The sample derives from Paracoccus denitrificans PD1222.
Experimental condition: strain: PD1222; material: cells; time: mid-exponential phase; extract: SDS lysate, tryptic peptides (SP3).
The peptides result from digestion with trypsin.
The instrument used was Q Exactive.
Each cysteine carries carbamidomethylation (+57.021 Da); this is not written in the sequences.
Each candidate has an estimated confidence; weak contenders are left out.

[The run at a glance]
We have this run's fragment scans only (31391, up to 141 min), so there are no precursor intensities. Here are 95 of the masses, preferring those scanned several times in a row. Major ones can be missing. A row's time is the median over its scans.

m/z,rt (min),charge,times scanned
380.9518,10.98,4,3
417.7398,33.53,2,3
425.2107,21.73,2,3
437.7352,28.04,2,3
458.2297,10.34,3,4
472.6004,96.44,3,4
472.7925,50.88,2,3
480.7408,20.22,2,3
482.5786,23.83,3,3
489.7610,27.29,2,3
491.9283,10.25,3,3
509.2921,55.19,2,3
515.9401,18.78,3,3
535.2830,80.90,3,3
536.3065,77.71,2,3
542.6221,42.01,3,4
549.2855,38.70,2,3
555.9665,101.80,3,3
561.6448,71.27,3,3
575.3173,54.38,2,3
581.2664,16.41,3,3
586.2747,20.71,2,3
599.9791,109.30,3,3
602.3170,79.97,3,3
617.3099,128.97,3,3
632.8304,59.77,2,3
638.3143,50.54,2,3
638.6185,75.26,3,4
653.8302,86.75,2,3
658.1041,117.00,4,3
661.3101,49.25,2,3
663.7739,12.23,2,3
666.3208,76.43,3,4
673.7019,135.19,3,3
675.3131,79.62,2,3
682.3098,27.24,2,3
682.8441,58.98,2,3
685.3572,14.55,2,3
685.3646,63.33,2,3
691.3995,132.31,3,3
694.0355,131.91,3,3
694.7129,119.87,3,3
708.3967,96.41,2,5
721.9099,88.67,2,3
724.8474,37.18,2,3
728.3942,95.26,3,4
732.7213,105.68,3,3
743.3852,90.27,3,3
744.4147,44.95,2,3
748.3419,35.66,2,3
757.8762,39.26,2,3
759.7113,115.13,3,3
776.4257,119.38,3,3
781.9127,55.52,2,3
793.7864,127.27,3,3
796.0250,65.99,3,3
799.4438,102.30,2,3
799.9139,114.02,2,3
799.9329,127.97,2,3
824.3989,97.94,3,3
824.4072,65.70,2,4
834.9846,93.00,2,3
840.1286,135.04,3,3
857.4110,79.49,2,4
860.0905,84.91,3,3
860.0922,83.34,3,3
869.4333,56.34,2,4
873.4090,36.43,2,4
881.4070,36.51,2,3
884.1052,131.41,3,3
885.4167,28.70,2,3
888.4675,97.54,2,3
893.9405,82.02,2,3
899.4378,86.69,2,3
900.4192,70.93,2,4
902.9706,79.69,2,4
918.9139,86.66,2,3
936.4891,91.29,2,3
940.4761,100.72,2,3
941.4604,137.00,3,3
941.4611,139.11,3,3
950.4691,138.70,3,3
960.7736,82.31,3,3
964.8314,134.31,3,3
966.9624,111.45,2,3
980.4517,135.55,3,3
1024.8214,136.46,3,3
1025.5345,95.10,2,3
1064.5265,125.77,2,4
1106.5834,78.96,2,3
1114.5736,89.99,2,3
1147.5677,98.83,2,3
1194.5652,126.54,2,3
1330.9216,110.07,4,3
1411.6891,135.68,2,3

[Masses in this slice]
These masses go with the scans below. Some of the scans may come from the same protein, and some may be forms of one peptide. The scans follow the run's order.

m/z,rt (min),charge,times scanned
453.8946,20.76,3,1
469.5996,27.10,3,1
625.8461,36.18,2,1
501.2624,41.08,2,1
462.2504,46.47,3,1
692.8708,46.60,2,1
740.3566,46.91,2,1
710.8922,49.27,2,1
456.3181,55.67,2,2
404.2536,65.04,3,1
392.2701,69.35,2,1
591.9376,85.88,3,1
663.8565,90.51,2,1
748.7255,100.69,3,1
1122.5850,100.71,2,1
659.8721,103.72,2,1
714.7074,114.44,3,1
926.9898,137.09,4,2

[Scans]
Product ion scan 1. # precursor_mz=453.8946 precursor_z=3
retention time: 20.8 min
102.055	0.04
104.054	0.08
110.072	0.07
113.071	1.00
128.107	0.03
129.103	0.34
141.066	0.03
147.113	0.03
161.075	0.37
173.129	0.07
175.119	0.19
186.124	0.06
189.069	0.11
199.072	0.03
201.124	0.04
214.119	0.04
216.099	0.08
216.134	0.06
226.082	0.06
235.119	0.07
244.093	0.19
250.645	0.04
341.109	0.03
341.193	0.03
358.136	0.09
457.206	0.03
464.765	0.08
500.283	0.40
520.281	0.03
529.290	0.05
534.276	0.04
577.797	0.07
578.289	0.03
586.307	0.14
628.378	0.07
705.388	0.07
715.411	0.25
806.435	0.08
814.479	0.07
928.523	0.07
Peptide matches:
1. GMNENVSKPLDR | 99%
Source protein: Octaprenyl diphosphate synthase (Pden_2031, A1B3M9)
Peaks accounted for: 175.12 -> y1+, 500.28 -> y4+, 250.65 -> y4++, 628.38 -> y5+, 715.41 -> y6+, 814.48 -> y7+, 928.52 -> y8+, 464.77 -> y8++, 529.29 -> y9++, 586.31 -> y10++, 189.07 -> b2+, 520.28 -> y9-H2O++, 577.80 -> y10-NH3++, 161.08 -> a2+, 186.12 -> internal NV-CO, 214.12 -> internal NV, 216.10 -> internal NE-CO, 216.13 -> internal SK, 226.08 -> internal NE-H2O, 244.09 -> internal NE, 358.14 -> internal NEN, 457.21 -> internal NENV, 102.06 -> imm E, 104.05 -> imm M

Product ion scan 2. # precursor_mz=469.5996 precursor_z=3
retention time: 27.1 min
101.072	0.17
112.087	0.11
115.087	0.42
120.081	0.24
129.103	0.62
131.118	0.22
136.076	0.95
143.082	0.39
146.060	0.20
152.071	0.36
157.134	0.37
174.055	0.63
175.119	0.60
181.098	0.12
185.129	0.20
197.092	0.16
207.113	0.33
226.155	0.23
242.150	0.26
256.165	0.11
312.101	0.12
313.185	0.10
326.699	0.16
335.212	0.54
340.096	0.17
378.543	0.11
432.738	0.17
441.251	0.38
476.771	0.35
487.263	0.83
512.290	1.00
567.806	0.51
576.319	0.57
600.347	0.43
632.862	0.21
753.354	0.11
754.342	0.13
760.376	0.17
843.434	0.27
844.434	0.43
Peptide matches:
1. AALQAAPDQPLRR | 99%
Source protein: Octaprenyl diphosphate synthase (Pden_2031, A1B3M9)
Peaks accounted for: 175.12 -> y1+, 335.21 -> y5++, 441.25 -> y7++, 476.77 -> y8++, 512.29 -> y9++, 576.32 -> y10++, 632.86 -> y11++, 143.08 -> b2+, 256.17 -> b3+, 326.70 -> y5-NH3++, 432.74 -> y7-NH3++, 567.81 -> y10-NH3++, 115.09 -> a2+, 157.13 -> internal AL-CO, 185.13 -> internal AL, 242.15 -> internal LQ, 313.19 -> internal ALQ, 101.07 -> imm Q, 112.09 -> imm R-NH3

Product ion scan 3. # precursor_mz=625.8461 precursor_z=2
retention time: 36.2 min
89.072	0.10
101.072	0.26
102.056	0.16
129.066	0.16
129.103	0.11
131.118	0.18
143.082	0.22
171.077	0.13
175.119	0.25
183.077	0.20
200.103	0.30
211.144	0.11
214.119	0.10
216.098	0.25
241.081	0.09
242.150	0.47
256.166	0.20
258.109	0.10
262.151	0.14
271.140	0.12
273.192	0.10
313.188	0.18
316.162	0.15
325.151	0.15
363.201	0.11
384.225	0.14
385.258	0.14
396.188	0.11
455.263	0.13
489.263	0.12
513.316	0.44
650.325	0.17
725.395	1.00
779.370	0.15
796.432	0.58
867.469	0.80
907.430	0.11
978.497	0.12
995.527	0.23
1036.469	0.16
Against scan 2, the neutral mass is about 156.10 Da lighter. Shared peaks include that scan's b2+, b3+ and y1+. Shifted by that mass, divided by the ion's charge: scan 2's y7++ to 363.20 (y6++ here).
Peptide matches:
1. AALQAAPDQPLR | 99%
Source protein: Octaprenyl diphosphate synthase (Pden_2031, A1B3M9)
Peaks accounted for: 175.12 -> y1+, 385.26 -> y3+, 513.32 -> y4+, 725.40 -> y6+, 363.20 -> y6++, 796.43 -> y7+, 867.47 -> y8+, 995.53 -> y9+, 143.08 -> b2+, 256.17 -> b3+, 384.23 -> b4+, 455.26 -> b5+, 978.50 -> y9-NH3+, 489.26 -> y9-H2O++, 200.10 -> internal QA, 211.14 -> internal PL, 242.15 -> internal LQ, 271.14 -> internal QAA, 313.19 -> internal ALQ, 101.07 -> imm Q

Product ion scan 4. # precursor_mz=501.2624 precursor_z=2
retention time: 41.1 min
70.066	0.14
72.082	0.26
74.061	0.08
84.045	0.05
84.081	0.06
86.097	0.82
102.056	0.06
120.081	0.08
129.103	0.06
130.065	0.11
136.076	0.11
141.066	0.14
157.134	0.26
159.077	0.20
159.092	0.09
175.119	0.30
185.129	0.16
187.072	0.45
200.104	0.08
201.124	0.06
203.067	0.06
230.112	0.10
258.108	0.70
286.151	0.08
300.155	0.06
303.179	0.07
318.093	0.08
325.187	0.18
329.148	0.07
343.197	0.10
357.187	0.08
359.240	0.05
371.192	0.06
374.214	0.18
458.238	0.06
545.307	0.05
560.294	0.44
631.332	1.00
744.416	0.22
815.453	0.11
Peptide matches:
1. ADAIAWAQR | 99%
Source protein: Octaprenyl diphosphate synthase (Pden_2031, A1B3M9)
Peaks accounted for: 175.12 -> y1+, 303.18 -> y2+, 374.21 -> y3+, 560.29 -> y4+, 631.33 -> y5+, 744.42 -> y6+, 815.45 -> y7+, 187.07 -> b2+, 258.11 -> b3+, 371.19 -> b4+, 286.15 -> y2-NH3+, 357.19 -> y3-NH3+, 159.08 -> a2+, 230.11 -> a3+, 343.20 -> a4+, 157.13 -> internal AI-CO, 185.13 -> internal AI, 200.10 -> internal AQ, 300.16 -> internal DAI, 84.05 -> imm Q-NH3, 86.10 -> imm L/I, 159.09 -> imm W

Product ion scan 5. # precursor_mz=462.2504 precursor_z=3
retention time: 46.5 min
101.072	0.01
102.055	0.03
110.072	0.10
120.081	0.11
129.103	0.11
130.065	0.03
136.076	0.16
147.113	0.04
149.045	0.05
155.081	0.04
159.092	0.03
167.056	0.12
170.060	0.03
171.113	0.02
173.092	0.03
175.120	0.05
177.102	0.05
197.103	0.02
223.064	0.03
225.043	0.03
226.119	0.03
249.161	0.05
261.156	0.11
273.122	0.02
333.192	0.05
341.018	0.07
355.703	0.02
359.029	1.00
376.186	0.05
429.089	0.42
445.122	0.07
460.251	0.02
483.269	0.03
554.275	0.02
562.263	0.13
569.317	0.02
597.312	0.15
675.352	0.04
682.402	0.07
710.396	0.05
Peptide matches:
1. GRPTANLLWDNK | 99%
Source protein: Octaprenyl diphosphate synthase (Pden_2031, A1B3M9)
Peaks accounted for: 147.11 -> y1+, 261.16 -> y2+, 376.19 -> y3+, 562.26 -> y4+, 675.35 -> y5+, 483.27 -> b5+, 597.31 -> b6+, 710.40 -> b7+, 355.70 -> b7++, 129.10 -> y1-H2O+, 273.12 -> y4-NH3++, 197.10 -> b2-NH3+, 569.32 -> a6+, 682.40 -> a7+, 159.09 -> imm W

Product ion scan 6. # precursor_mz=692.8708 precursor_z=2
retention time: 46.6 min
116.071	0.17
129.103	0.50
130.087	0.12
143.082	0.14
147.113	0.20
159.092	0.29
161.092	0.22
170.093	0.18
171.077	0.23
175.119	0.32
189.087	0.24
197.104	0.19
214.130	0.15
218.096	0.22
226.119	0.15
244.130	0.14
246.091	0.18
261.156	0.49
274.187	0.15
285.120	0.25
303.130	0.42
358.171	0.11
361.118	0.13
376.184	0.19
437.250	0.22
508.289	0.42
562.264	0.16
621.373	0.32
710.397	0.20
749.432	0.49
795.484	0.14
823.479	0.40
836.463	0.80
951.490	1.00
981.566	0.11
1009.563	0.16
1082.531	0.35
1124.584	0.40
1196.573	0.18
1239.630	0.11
Same neutral mass as scan 5, in a different charge state and at about the same time. Shared peaks include scan 5's b7+, y1+, y2+, y3+ and y4+.
Peptide matches:
1. GRPTANLLWDNK | 99%
Source protein: Octaprenyl diphosphate synthase (Pden_2031, A1B3M9)
Peaks accounted for: 147.11 -> y1+, 261.16 -> y2+, 376.18 -> y3+, 562.26 -> y4+, 214.13 -> b2+, 710.40 -> b7+, 823.48 -> b8+, 1009.56 -> b9+, 1124.58 -> b10+, 129.10 -> y1-H2O+, 130.09 -> y1-NH3+, 244.13 -> y2-NH3+, 358.17 -> y3-H2O+, 197.10 -> b2-NH3+, 795.48 -> a8+, 981.57 -> a9+, 159.09 -> imm W
Further peaks fit a co-eluting peptide: STNMDSGAIAYVR [z=2] - 175.12 -> y1+, 189.09 -> b2+, 274.19 -> y2+, 303.13 -> b3+, 437.25 -> y3+, 508.29 -> y4+, 621.37 -> y5+, 749.43 -> y7+, 836.46 -> y8+, 951.49 -> y9+, 1082.53 -> y10+, 1196.57 -> y11+

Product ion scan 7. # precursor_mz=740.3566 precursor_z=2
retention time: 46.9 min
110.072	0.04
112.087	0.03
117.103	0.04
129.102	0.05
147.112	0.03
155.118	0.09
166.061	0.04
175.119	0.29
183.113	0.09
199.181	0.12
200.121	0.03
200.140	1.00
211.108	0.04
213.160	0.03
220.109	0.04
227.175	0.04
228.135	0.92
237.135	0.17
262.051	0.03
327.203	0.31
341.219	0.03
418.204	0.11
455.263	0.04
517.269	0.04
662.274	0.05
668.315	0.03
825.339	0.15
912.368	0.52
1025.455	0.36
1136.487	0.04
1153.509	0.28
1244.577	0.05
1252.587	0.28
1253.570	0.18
Peptide matches:
1. NIVQISYEDQDR | 99%
Source protein: N-acetyltransferase domain-containing protein (Pden_3505, A1B7T1)
Peaks accounted for: 175.12 -> y1+, 418.20 -> y3+, 662.27 -> y5+, 825.34 -> y6+, 912.37 -> y7+, 1025.46 -> y8+, 1153.51 -> y9+, 1252.59 -> y10+, 228.14 -> b2+, 327.20 -> b3+, 455.26 -> b4+, 1136.49 -> y9-NH3+, 211.11 -> b2-NH3+, 200.14 -> a2+, 213.16 -> internal IV, 341.22 -> internal IVQ, 112.09 -> imm R-NH3

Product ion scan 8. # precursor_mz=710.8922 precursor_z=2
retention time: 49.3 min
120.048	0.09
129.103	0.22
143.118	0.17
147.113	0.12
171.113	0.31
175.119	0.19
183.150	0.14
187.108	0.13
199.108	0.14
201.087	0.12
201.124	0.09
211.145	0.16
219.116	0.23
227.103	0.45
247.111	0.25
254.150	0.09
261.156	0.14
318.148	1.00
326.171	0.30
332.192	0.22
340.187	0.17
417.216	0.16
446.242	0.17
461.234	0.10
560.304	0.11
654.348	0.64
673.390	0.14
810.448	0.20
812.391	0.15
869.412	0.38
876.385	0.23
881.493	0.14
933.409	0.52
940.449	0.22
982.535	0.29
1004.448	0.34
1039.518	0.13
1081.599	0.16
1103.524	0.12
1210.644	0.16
Peptide matches:
1. IPEVTAHLVEAGGK | 99%
Source protein: Octaprenyl diphosphate synthase (Pden_2031, A1B3M9)
Peaks accounted for: 147.11 -> y1+, 261.16 -> y3+, 332.19 -> y4+, 461.23 -> y5+, 560.30 -> y6+, 673.39 -> y7+, 810.45 -> y8+, 881.49 -> y9+, 982.54 -> y10+, 1081.60 -> y11+, 1210.64 -> y12+, 654.35 -> y13++, 211.15 -> b2+, 340.19 -> b3+, 129.10 -> y1-H2O+, 187.11 -> y2-NH3+, 183.15 -> a2+, 326.17 -> internal PEV
Further peaks fit a co-eluting peptide: AVM(+15.99)VAGPAM(+15.99)DAAER [z=2] - 171.11 -> b2+, 175.12 -> y1+, 318.15 -> b3+, 417.22 -> b4+, 876.39 -> y8+, 933.41 -> y9+, 1004.45 -> y10+

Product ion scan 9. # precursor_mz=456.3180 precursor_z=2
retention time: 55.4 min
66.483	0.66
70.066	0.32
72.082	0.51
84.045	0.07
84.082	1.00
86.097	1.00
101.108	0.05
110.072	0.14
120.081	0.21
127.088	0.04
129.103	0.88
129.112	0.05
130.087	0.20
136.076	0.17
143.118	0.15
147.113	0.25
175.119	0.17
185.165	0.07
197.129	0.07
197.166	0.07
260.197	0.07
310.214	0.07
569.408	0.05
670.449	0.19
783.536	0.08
Peptide matches:
1. KLTLPVIK | 99%
Source protein: Octaprenyl diphosphate synthase (Pden_2031, A1B3M9)
Peaks accounted for: 147.11 -> y1+, 260.20 -> y2+, 569.41 -> y5+, 670.45 -> y6+, 783.54 -> y7+, 129.10 -> y1-H2O+, 130.09 -> y1-NH3+, 101.11 -> a1+, 197.13 -> internal PV, 310.21 -> internal LPV, 70.07 -> imm P, 72.08 -> imm V, 84.08 -> imm K-NH3, 86.10 -> imm L/I

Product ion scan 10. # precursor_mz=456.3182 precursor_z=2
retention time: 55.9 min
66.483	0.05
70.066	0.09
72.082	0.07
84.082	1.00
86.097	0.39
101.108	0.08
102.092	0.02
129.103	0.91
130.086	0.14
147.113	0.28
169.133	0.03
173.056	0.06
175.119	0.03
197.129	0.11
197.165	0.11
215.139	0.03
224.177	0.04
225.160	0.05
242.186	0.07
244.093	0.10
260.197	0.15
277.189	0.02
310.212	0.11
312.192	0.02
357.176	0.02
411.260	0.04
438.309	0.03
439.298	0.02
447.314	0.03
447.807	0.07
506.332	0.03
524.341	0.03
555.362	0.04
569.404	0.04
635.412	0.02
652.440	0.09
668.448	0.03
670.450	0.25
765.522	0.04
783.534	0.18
Same precursor as scan 9. Recurring here: that scan's y1+, y2+, y5+, y6+ and y7+.
Peptide matches:
1. KLTLPVIK | 99%
Source protein: Octaprenyl diphosphate synthase (Pden_2031, A1B3M9)
Peaks accounted for: 147.11 -> y1+, 260.20 -> y2+, 569.40 -> y5+, 670.45 -> y6+, 783.53 -> y7+, 242.19 -> b2+, 277.19 -> b5++, 652.44 -> b6+, 765.52 -> b7+, 129.10 -> y1-H2O+, 130.09 -> y1-NH3+, 224.18 -> b2-H2O+, 225.16 -> b2-NH3+, 438.31 -> b4-H2O+, 635.41 -> b6-NH3+, 101.11 -> a1+, 447.31 -> parent-H2O++, 447.81 -> parent-NH3++, 169.13 -> internal PV-CO, 197.13 -> internal PV, 215.14 -> internal LT, 310.21 -> internal LPV, 312.19 -> internal TLP, 411.26 -> internal TLPV, 70.07 -> imm P, 72.08 -> imm V, 84.08 -> imm K-NH3, 86.10 -> imm L/I
Further peaks fit a co-eluting peptide: DGALVPALR [z=2] - 173.06 -> b2+, 175.12 -> y1+, 244.09 -> b3+, 357.18 -> b4+, 555.36 -> y5+, 668.45 -> y6+

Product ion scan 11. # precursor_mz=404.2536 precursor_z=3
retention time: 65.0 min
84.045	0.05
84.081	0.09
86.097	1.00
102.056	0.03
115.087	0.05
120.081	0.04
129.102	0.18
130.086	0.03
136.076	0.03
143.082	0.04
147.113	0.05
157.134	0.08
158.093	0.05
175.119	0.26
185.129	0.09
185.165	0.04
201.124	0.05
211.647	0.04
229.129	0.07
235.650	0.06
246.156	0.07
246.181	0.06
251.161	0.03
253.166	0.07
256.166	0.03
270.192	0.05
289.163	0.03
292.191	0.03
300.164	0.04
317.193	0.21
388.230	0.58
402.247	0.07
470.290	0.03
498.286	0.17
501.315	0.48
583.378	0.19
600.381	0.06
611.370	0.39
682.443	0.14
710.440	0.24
Peptide matches:
1. LRPMLVLAAAR | 99%
Source protein: Octaprenyl diphosphate synthase (Pden_2031, A1B3M9)
Peaks accounted for: 175.12 -> y1+, 246.16 -> y2+, 317.19 -> y3+, 388.23 -> y4+, 501.32 -> y5+, 251.16 -> y5++, 600.38 -> y6+, 270.19 -> b2+, 498.29 -> b4+, 611.37 -> b5+, 710.44 -> b6+, 158.09 -> y1-NH3+, 229.13 -> y2-NH3+, 300.16 -> y3-NH3+, 253.17 -> b2-NH3+, 470.29 -> a4+, 583.38 -> a5+, 682.44 -> a6+, 115.09 -> internal AA-CO, 143.08 -> internal AA, 157.13 -> internal LA-CO, 185.13 -> internal LA, 256.17 -> internal LAA, 86.10 -> imm L/I

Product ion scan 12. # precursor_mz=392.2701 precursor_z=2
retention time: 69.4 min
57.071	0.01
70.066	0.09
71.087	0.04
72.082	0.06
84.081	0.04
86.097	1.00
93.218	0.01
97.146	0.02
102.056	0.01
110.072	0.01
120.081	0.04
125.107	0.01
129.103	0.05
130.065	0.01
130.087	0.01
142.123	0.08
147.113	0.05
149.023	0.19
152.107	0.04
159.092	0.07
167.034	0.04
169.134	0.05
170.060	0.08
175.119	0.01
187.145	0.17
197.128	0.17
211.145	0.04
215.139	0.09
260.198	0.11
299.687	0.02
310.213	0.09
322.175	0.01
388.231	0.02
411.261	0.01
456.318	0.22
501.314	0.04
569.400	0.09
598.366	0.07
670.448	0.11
Relative to scan 9, the neutral mass is about 128.10 Da lighter. The peaks in common include scan 9's y1+, y2+, y5+ and y6+.
Peptide matches:
1. LTLPVIK | 98%
Source protein: Octaprenyl diphosphate synthase (Pden_2031, A1B3M9)
Peaks accounted for: 147.11 -> y1+, 260.20 -> y2+, 456.32 -> y4+, 569.40 -> y5+, 670.45 -> y6+, 215.14 -> b2+, 129.10 -> y1-H2O+, 130.09 -> y1-NH3+, 197.13 -> b2-H2O+, 310.21 -> b3-H2O+, 187.15 -> a2+, 211.15 -> internal LP, 411.26 -> internal TLPV, 70.07 -> imm P, 72.08 -> imm V, 84.08 -> imm K-NH3, 86.10 -> imm L/I

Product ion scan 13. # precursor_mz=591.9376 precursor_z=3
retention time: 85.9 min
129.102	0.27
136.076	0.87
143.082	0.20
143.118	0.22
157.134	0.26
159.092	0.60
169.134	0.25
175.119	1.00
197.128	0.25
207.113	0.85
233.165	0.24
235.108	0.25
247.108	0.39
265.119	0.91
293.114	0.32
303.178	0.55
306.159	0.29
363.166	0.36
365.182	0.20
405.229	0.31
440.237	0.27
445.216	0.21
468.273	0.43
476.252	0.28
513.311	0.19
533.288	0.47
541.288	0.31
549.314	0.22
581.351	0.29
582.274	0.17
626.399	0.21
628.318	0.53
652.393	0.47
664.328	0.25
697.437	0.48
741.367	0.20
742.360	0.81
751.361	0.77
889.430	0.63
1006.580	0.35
Peptide matches:
1. SFQLMADTESMQVMR | 99%
Source protein: Octaprenyl diphosphate synthase (Pden_2031, A1B3M9)
Peaks accounted for: 175.12 -> y1+, 306.16 -> y2+, 405.23 -> y3+, 533.29 -> y4+, 664.33 -> y5+, 751.36 -> y6+, 235.11 -> b2+, 363.17 -> b3+, 476.25 -> b4+, 207.11 -> a2+

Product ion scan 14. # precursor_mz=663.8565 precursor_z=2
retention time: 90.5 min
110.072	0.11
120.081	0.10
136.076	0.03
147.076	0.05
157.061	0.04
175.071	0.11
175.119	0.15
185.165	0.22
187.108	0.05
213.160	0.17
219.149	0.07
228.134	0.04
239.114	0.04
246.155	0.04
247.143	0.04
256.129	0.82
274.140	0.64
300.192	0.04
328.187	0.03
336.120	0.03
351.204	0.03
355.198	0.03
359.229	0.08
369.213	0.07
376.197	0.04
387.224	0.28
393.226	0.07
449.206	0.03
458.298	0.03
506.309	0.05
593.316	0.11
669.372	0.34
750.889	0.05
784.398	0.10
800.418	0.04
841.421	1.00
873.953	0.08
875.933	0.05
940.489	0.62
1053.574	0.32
Peptide matches:
1. SSVLVGDYLFAR | 99%
Source protein: Octaprenyl diphosphate synthase (Pden_2031, A1B3M9)
Peaks accounted for: 175.12 -> y1+, 246.16 -> y2+, 393.23 -> y3+, 506.31 -> y4+, 669.37 -> y5+, 784.40 -> y6+, 841.42 -> y7+, 940.49 -> y8+, 1053.57 -> y9+, 175.07 -> b2+, 274.14 -> b3+, 387.22 -> b4+, 376.20 -> y3-NH3+, 157.06 -> b2-H2O+, 256.13 -> b3-H2O+, 369.21 -> b4-H2O+, 147.08 -> a2+, 359.23 -> a4+, 185.17 -> internal VL-CO, 187.11 -> internal SV, 213.16 -> internal VL, 300.19 -> internal SVL, 336.12 -> internal GDY, 449.21 -> internal GDYL, 120.08 -> imm F, 136.08 -> imm Y

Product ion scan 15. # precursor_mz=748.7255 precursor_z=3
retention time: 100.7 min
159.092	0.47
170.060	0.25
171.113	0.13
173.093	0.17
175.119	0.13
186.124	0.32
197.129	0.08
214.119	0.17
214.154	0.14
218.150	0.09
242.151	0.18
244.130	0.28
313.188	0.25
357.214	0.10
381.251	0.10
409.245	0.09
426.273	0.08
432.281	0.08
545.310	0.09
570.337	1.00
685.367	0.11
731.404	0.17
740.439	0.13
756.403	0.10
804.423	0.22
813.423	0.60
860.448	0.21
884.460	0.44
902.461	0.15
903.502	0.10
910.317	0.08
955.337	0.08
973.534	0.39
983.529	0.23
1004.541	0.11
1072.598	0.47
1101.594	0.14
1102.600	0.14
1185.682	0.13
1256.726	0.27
Peptide matches:
1. TAALFSAATEAGAVVAGADPAVQR | 90%
Source protein: Octaprenyl diphosphate synthase (Pden_2031, A1B3M9)
Peaks accounted for: 175.12 -> y1+, 570.34 -> y5+, 685.37 -> y6+, 756.40 -> y7+, 813.42 -> y8+, 884.46 -> y9+, 983.53 -> y10+, 173.09 -> b2+, 244.13 -> b3+, 357.21 -> b4+
Further peaks fit a co-eluting peptide: QLAIVLESVGLAER [z=2] - 242.15 -> b2+, 313.19 -> b3+, 426.27 -> b4+, 545.31 -> y5+, 731.40 -> y7+, 860.45 -> y8+, 973.53 -> y9+, 1072.60 -> y10+, 1185.68 -> y11+, 1256.73 -> y12+

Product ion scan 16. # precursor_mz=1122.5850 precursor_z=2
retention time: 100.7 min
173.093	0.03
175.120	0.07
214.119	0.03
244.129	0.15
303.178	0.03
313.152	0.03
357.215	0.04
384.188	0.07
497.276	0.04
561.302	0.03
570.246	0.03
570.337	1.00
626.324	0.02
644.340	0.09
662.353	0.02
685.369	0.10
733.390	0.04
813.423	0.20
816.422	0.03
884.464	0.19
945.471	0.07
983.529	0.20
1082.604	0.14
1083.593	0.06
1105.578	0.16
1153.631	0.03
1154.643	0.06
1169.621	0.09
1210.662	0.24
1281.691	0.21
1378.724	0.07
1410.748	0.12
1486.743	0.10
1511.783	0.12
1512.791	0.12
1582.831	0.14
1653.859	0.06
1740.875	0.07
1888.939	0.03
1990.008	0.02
Same neutral mass as scan 15, at another charge and at about the same time. Shared peaks include scan 15's b3+, b4+, y1+, y5+, y6+, y8+, y9+ and y10+.
Peptide matches:
1. TAALFSAATEAGAVVAGADPAVQR | 99%
Source protein: Octaprenyl diphosphate synthase (Pden_2031, A1B3M9)
Peaks accounted for: 175.12 -> y1+, 303.18 -> y2+, 570.34 -> y5+, 685.37 -> y6+, 813.42 -> y8+, 884.46 -> y9+, 983.53 -> y10+, 1082.60 -> y11+, 1153.63 -> y12+, 1210.66 -> y13+, 1281.69 -> y14+, 1410.75 -> y15+, 1511.78 -> y16+, 1582.83 -> y17+, 1653.86 -> y18+, 1740.88 -> y19+, 173.09 -> b2+, 244.13 -> b3+, 357.22 -> b4+, 662.35 -> b7+, 733.39 -> b8+, 644.34 -> b7-H2O+, 816.42 -> b9-H2O+, 945.47 -> b10-H2O+, 1512.79 -> y16+ M+1

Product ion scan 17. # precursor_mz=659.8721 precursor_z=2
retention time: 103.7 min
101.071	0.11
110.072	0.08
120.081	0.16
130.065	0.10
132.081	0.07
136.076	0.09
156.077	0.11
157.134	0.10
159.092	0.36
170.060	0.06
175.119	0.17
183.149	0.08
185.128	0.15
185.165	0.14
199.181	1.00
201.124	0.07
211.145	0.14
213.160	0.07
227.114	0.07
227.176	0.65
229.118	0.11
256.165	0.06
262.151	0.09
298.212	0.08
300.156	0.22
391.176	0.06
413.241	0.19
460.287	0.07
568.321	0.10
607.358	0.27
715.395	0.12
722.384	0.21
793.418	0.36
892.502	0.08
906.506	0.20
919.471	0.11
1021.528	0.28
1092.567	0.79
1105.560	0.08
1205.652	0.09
Peptide matches:
1. ILADLADFVVSR | 99%
Source protein: Octaprenyl diphosphate synthase (Pden_2031, A1B3M9)
Peaks accounted for: 175.12 -> y1+, 262.15 -> y2+, 460.29 -> y4+, 607.36 -> y5+, 722.38 -> y6+, 793.42 -> y7+, 906.51 -> y8+, 1021.53 -> y9+, 1092.57 -> y10+, 1205.65 -> y11+, 227.18 -> b2+, 298.21 -> b3+, 413.24 -> b4+, 199.18 -> a2+, 157.13 -> internal LA-CO, 185.13 -> internal LA, 201.12 -> internal DL-CO, 229.12 -> internal DL, 300.16 -> internal LAD, 120.08 -> imm F

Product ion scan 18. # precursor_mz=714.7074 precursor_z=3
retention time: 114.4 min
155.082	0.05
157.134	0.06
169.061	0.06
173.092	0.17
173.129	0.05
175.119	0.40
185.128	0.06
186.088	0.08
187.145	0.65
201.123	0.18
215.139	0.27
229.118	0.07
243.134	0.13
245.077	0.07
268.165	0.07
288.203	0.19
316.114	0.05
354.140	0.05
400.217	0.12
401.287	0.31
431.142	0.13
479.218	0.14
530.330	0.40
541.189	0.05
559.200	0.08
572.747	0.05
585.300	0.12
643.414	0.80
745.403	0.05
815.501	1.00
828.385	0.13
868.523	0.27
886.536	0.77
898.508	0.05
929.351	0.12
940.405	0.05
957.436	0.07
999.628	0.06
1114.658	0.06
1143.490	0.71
Peptide matches:
1. TIGQGQQDEADLATALEILR | 99%
Source protein: Octaprenyl diphosphate synthase (Pden_2031, A1B3M9)
Peaks accounted for: 175.12 -> y1+, 288.20 -> y2+, 401.29 -> y3+, 530.33 -> y4+, 643.41 -> y5+, 815.50 -> y7+, 886.54 -> y8+, 999.63 -> y9+, 1114.66 -> y10+, 215.14 -> b2+, 400.22 -> b4+, 585.30 -> b6+, 828.39 -> b8+, 957.44 -> b9+, 1143.49 -> b11+, 868.52 -> y8-H2O+, 940.41 -> b9-NH3+, 187.15 -> a2+, 155.08 -> internal AT-H2O, 157.13 -> internal LA-CO, 173.09 -> internal AT, 185.13 -> internal LA, 186.09 -> internal GQ, 201.12 -> internal DL-CO, 229.12 -> internal DL, 243.13 -> internal LE, 245.08 -> internal DE, 316.11 -> internal DEA, 431.14 -> internal DEAD

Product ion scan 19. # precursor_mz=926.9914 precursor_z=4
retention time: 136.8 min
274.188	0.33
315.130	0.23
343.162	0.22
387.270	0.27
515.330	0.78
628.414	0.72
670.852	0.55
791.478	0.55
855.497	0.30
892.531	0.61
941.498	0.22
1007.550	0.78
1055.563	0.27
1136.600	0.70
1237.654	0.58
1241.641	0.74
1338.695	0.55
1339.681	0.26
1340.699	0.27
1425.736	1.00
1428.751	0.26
Peptide matches:
1. ILANASATIAEGEVLQLTAAQDVSTTEDTYIQIVR | 90%
Source protein: Octaprenyl diphosphate synthase (Pden_2031, A1B3M9)
Peaks accounted for: 274.19 -> y2+, 387.27 -> y3+, 515.33 -> y4+, 628.41 -> y5+, 791.48 -> y6+, 892.53 -> y7+, 1007.55 -> y8+, 1136.60 -> y9+, 1237.65 -> y10+, 1338.70 -> y11+, 1425.74 -> y12+, 855.50 -> b9+, 1055.56 -> b11+, 1241.64 -> b13+, 1340.70 -> b14+, 315.13 -> internal AQD, 343.16 -> internal QDV

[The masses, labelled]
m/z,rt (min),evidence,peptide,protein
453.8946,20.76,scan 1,GMNENVSKPLDR,Octaprenyl diphosphate synthase (A1B3M9)
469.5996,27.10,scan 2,AALQAAPDQPLRR,Octaprenyl diphosphate synthase (A1B3M9)
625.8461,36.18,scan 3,AALQAAPDQPLR,Octaprenyl diphosphate synthase (A1B3M9)
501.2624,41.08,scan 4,ADAIAWAQR,Octaprenyl diphosphate synthase (A1B3M9)
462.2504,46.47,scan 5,GRPTANLLWDNK,Octaprenyl diphosphate synthase (A1B3M9)
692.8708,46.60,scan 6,GRPTANLLWDNK,Octaprenyl diphosphate synthase (A1B3M9)
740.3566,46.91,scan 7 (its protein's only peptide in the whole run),NIVQISYEDQDR,N-acetyltransferase domain-containing protein (A1B7T1) (rests on one peptide)
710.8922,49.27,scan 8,IPEVTAHLVEAGGK,Octaprenyl diphosphate synthase (A1B3M9)
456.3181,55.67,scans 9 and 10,KLTLPVIK,Octaprenyl diphosphate synthase (A1B3M9)
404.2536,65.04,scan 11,LRPMLVLAAAR,Octaprenyl diphosphate synthase (A1B3M9)
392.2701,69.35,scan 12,LTLPVIK,Octaprenyl diphosphate synthase (A1B3M9)
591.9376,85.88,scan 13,SFQLMADTESMQVMR,Octaprenyl diphosphate synthase (A1B3M9)
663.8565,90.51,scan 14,SSVLVGDYLFAR,Octaprenyl diphosphate synthase (A1B3M9)
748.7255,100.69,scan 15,TAALFSAATEAGAVVAGADPAVQR,Octaprenyl diphosphate synthase (A1B3M9)
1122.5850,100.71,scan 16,TAALFSAATEAGAVVAGADPAVQR,Octaprenyl diphosphate synthase (A1B3M9)
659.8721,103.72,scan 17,ILADLADFVVSR,Octaprenyl diphosphate synthase (A1B3M9)
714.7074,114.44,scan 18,TIGQGQQDEADLATALEILR,Octaprenyl diphosphate synthase (A1B3M9)
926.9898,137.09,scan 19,ILANASATIAEGEVLQLTAAQDVSTTEDTYIQIVR,Octaprenyl diphosphate synthase (A1B3M9)

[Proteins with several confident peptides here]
- Scans 1, 2, 3, 4, 5, 6, 8, 9, 10, 11, 12, 13, 14, 15, 16, 17, 18 and 19: 15 peptides of Octaprenyl diphosphate synthase (Pden_2031, A1B3M9). These scans cover residues 2-13, 41-54, 56-66, 104-177, 180-203, 244-251, 267-286, 296-304 and 307-331 of its 333 residues.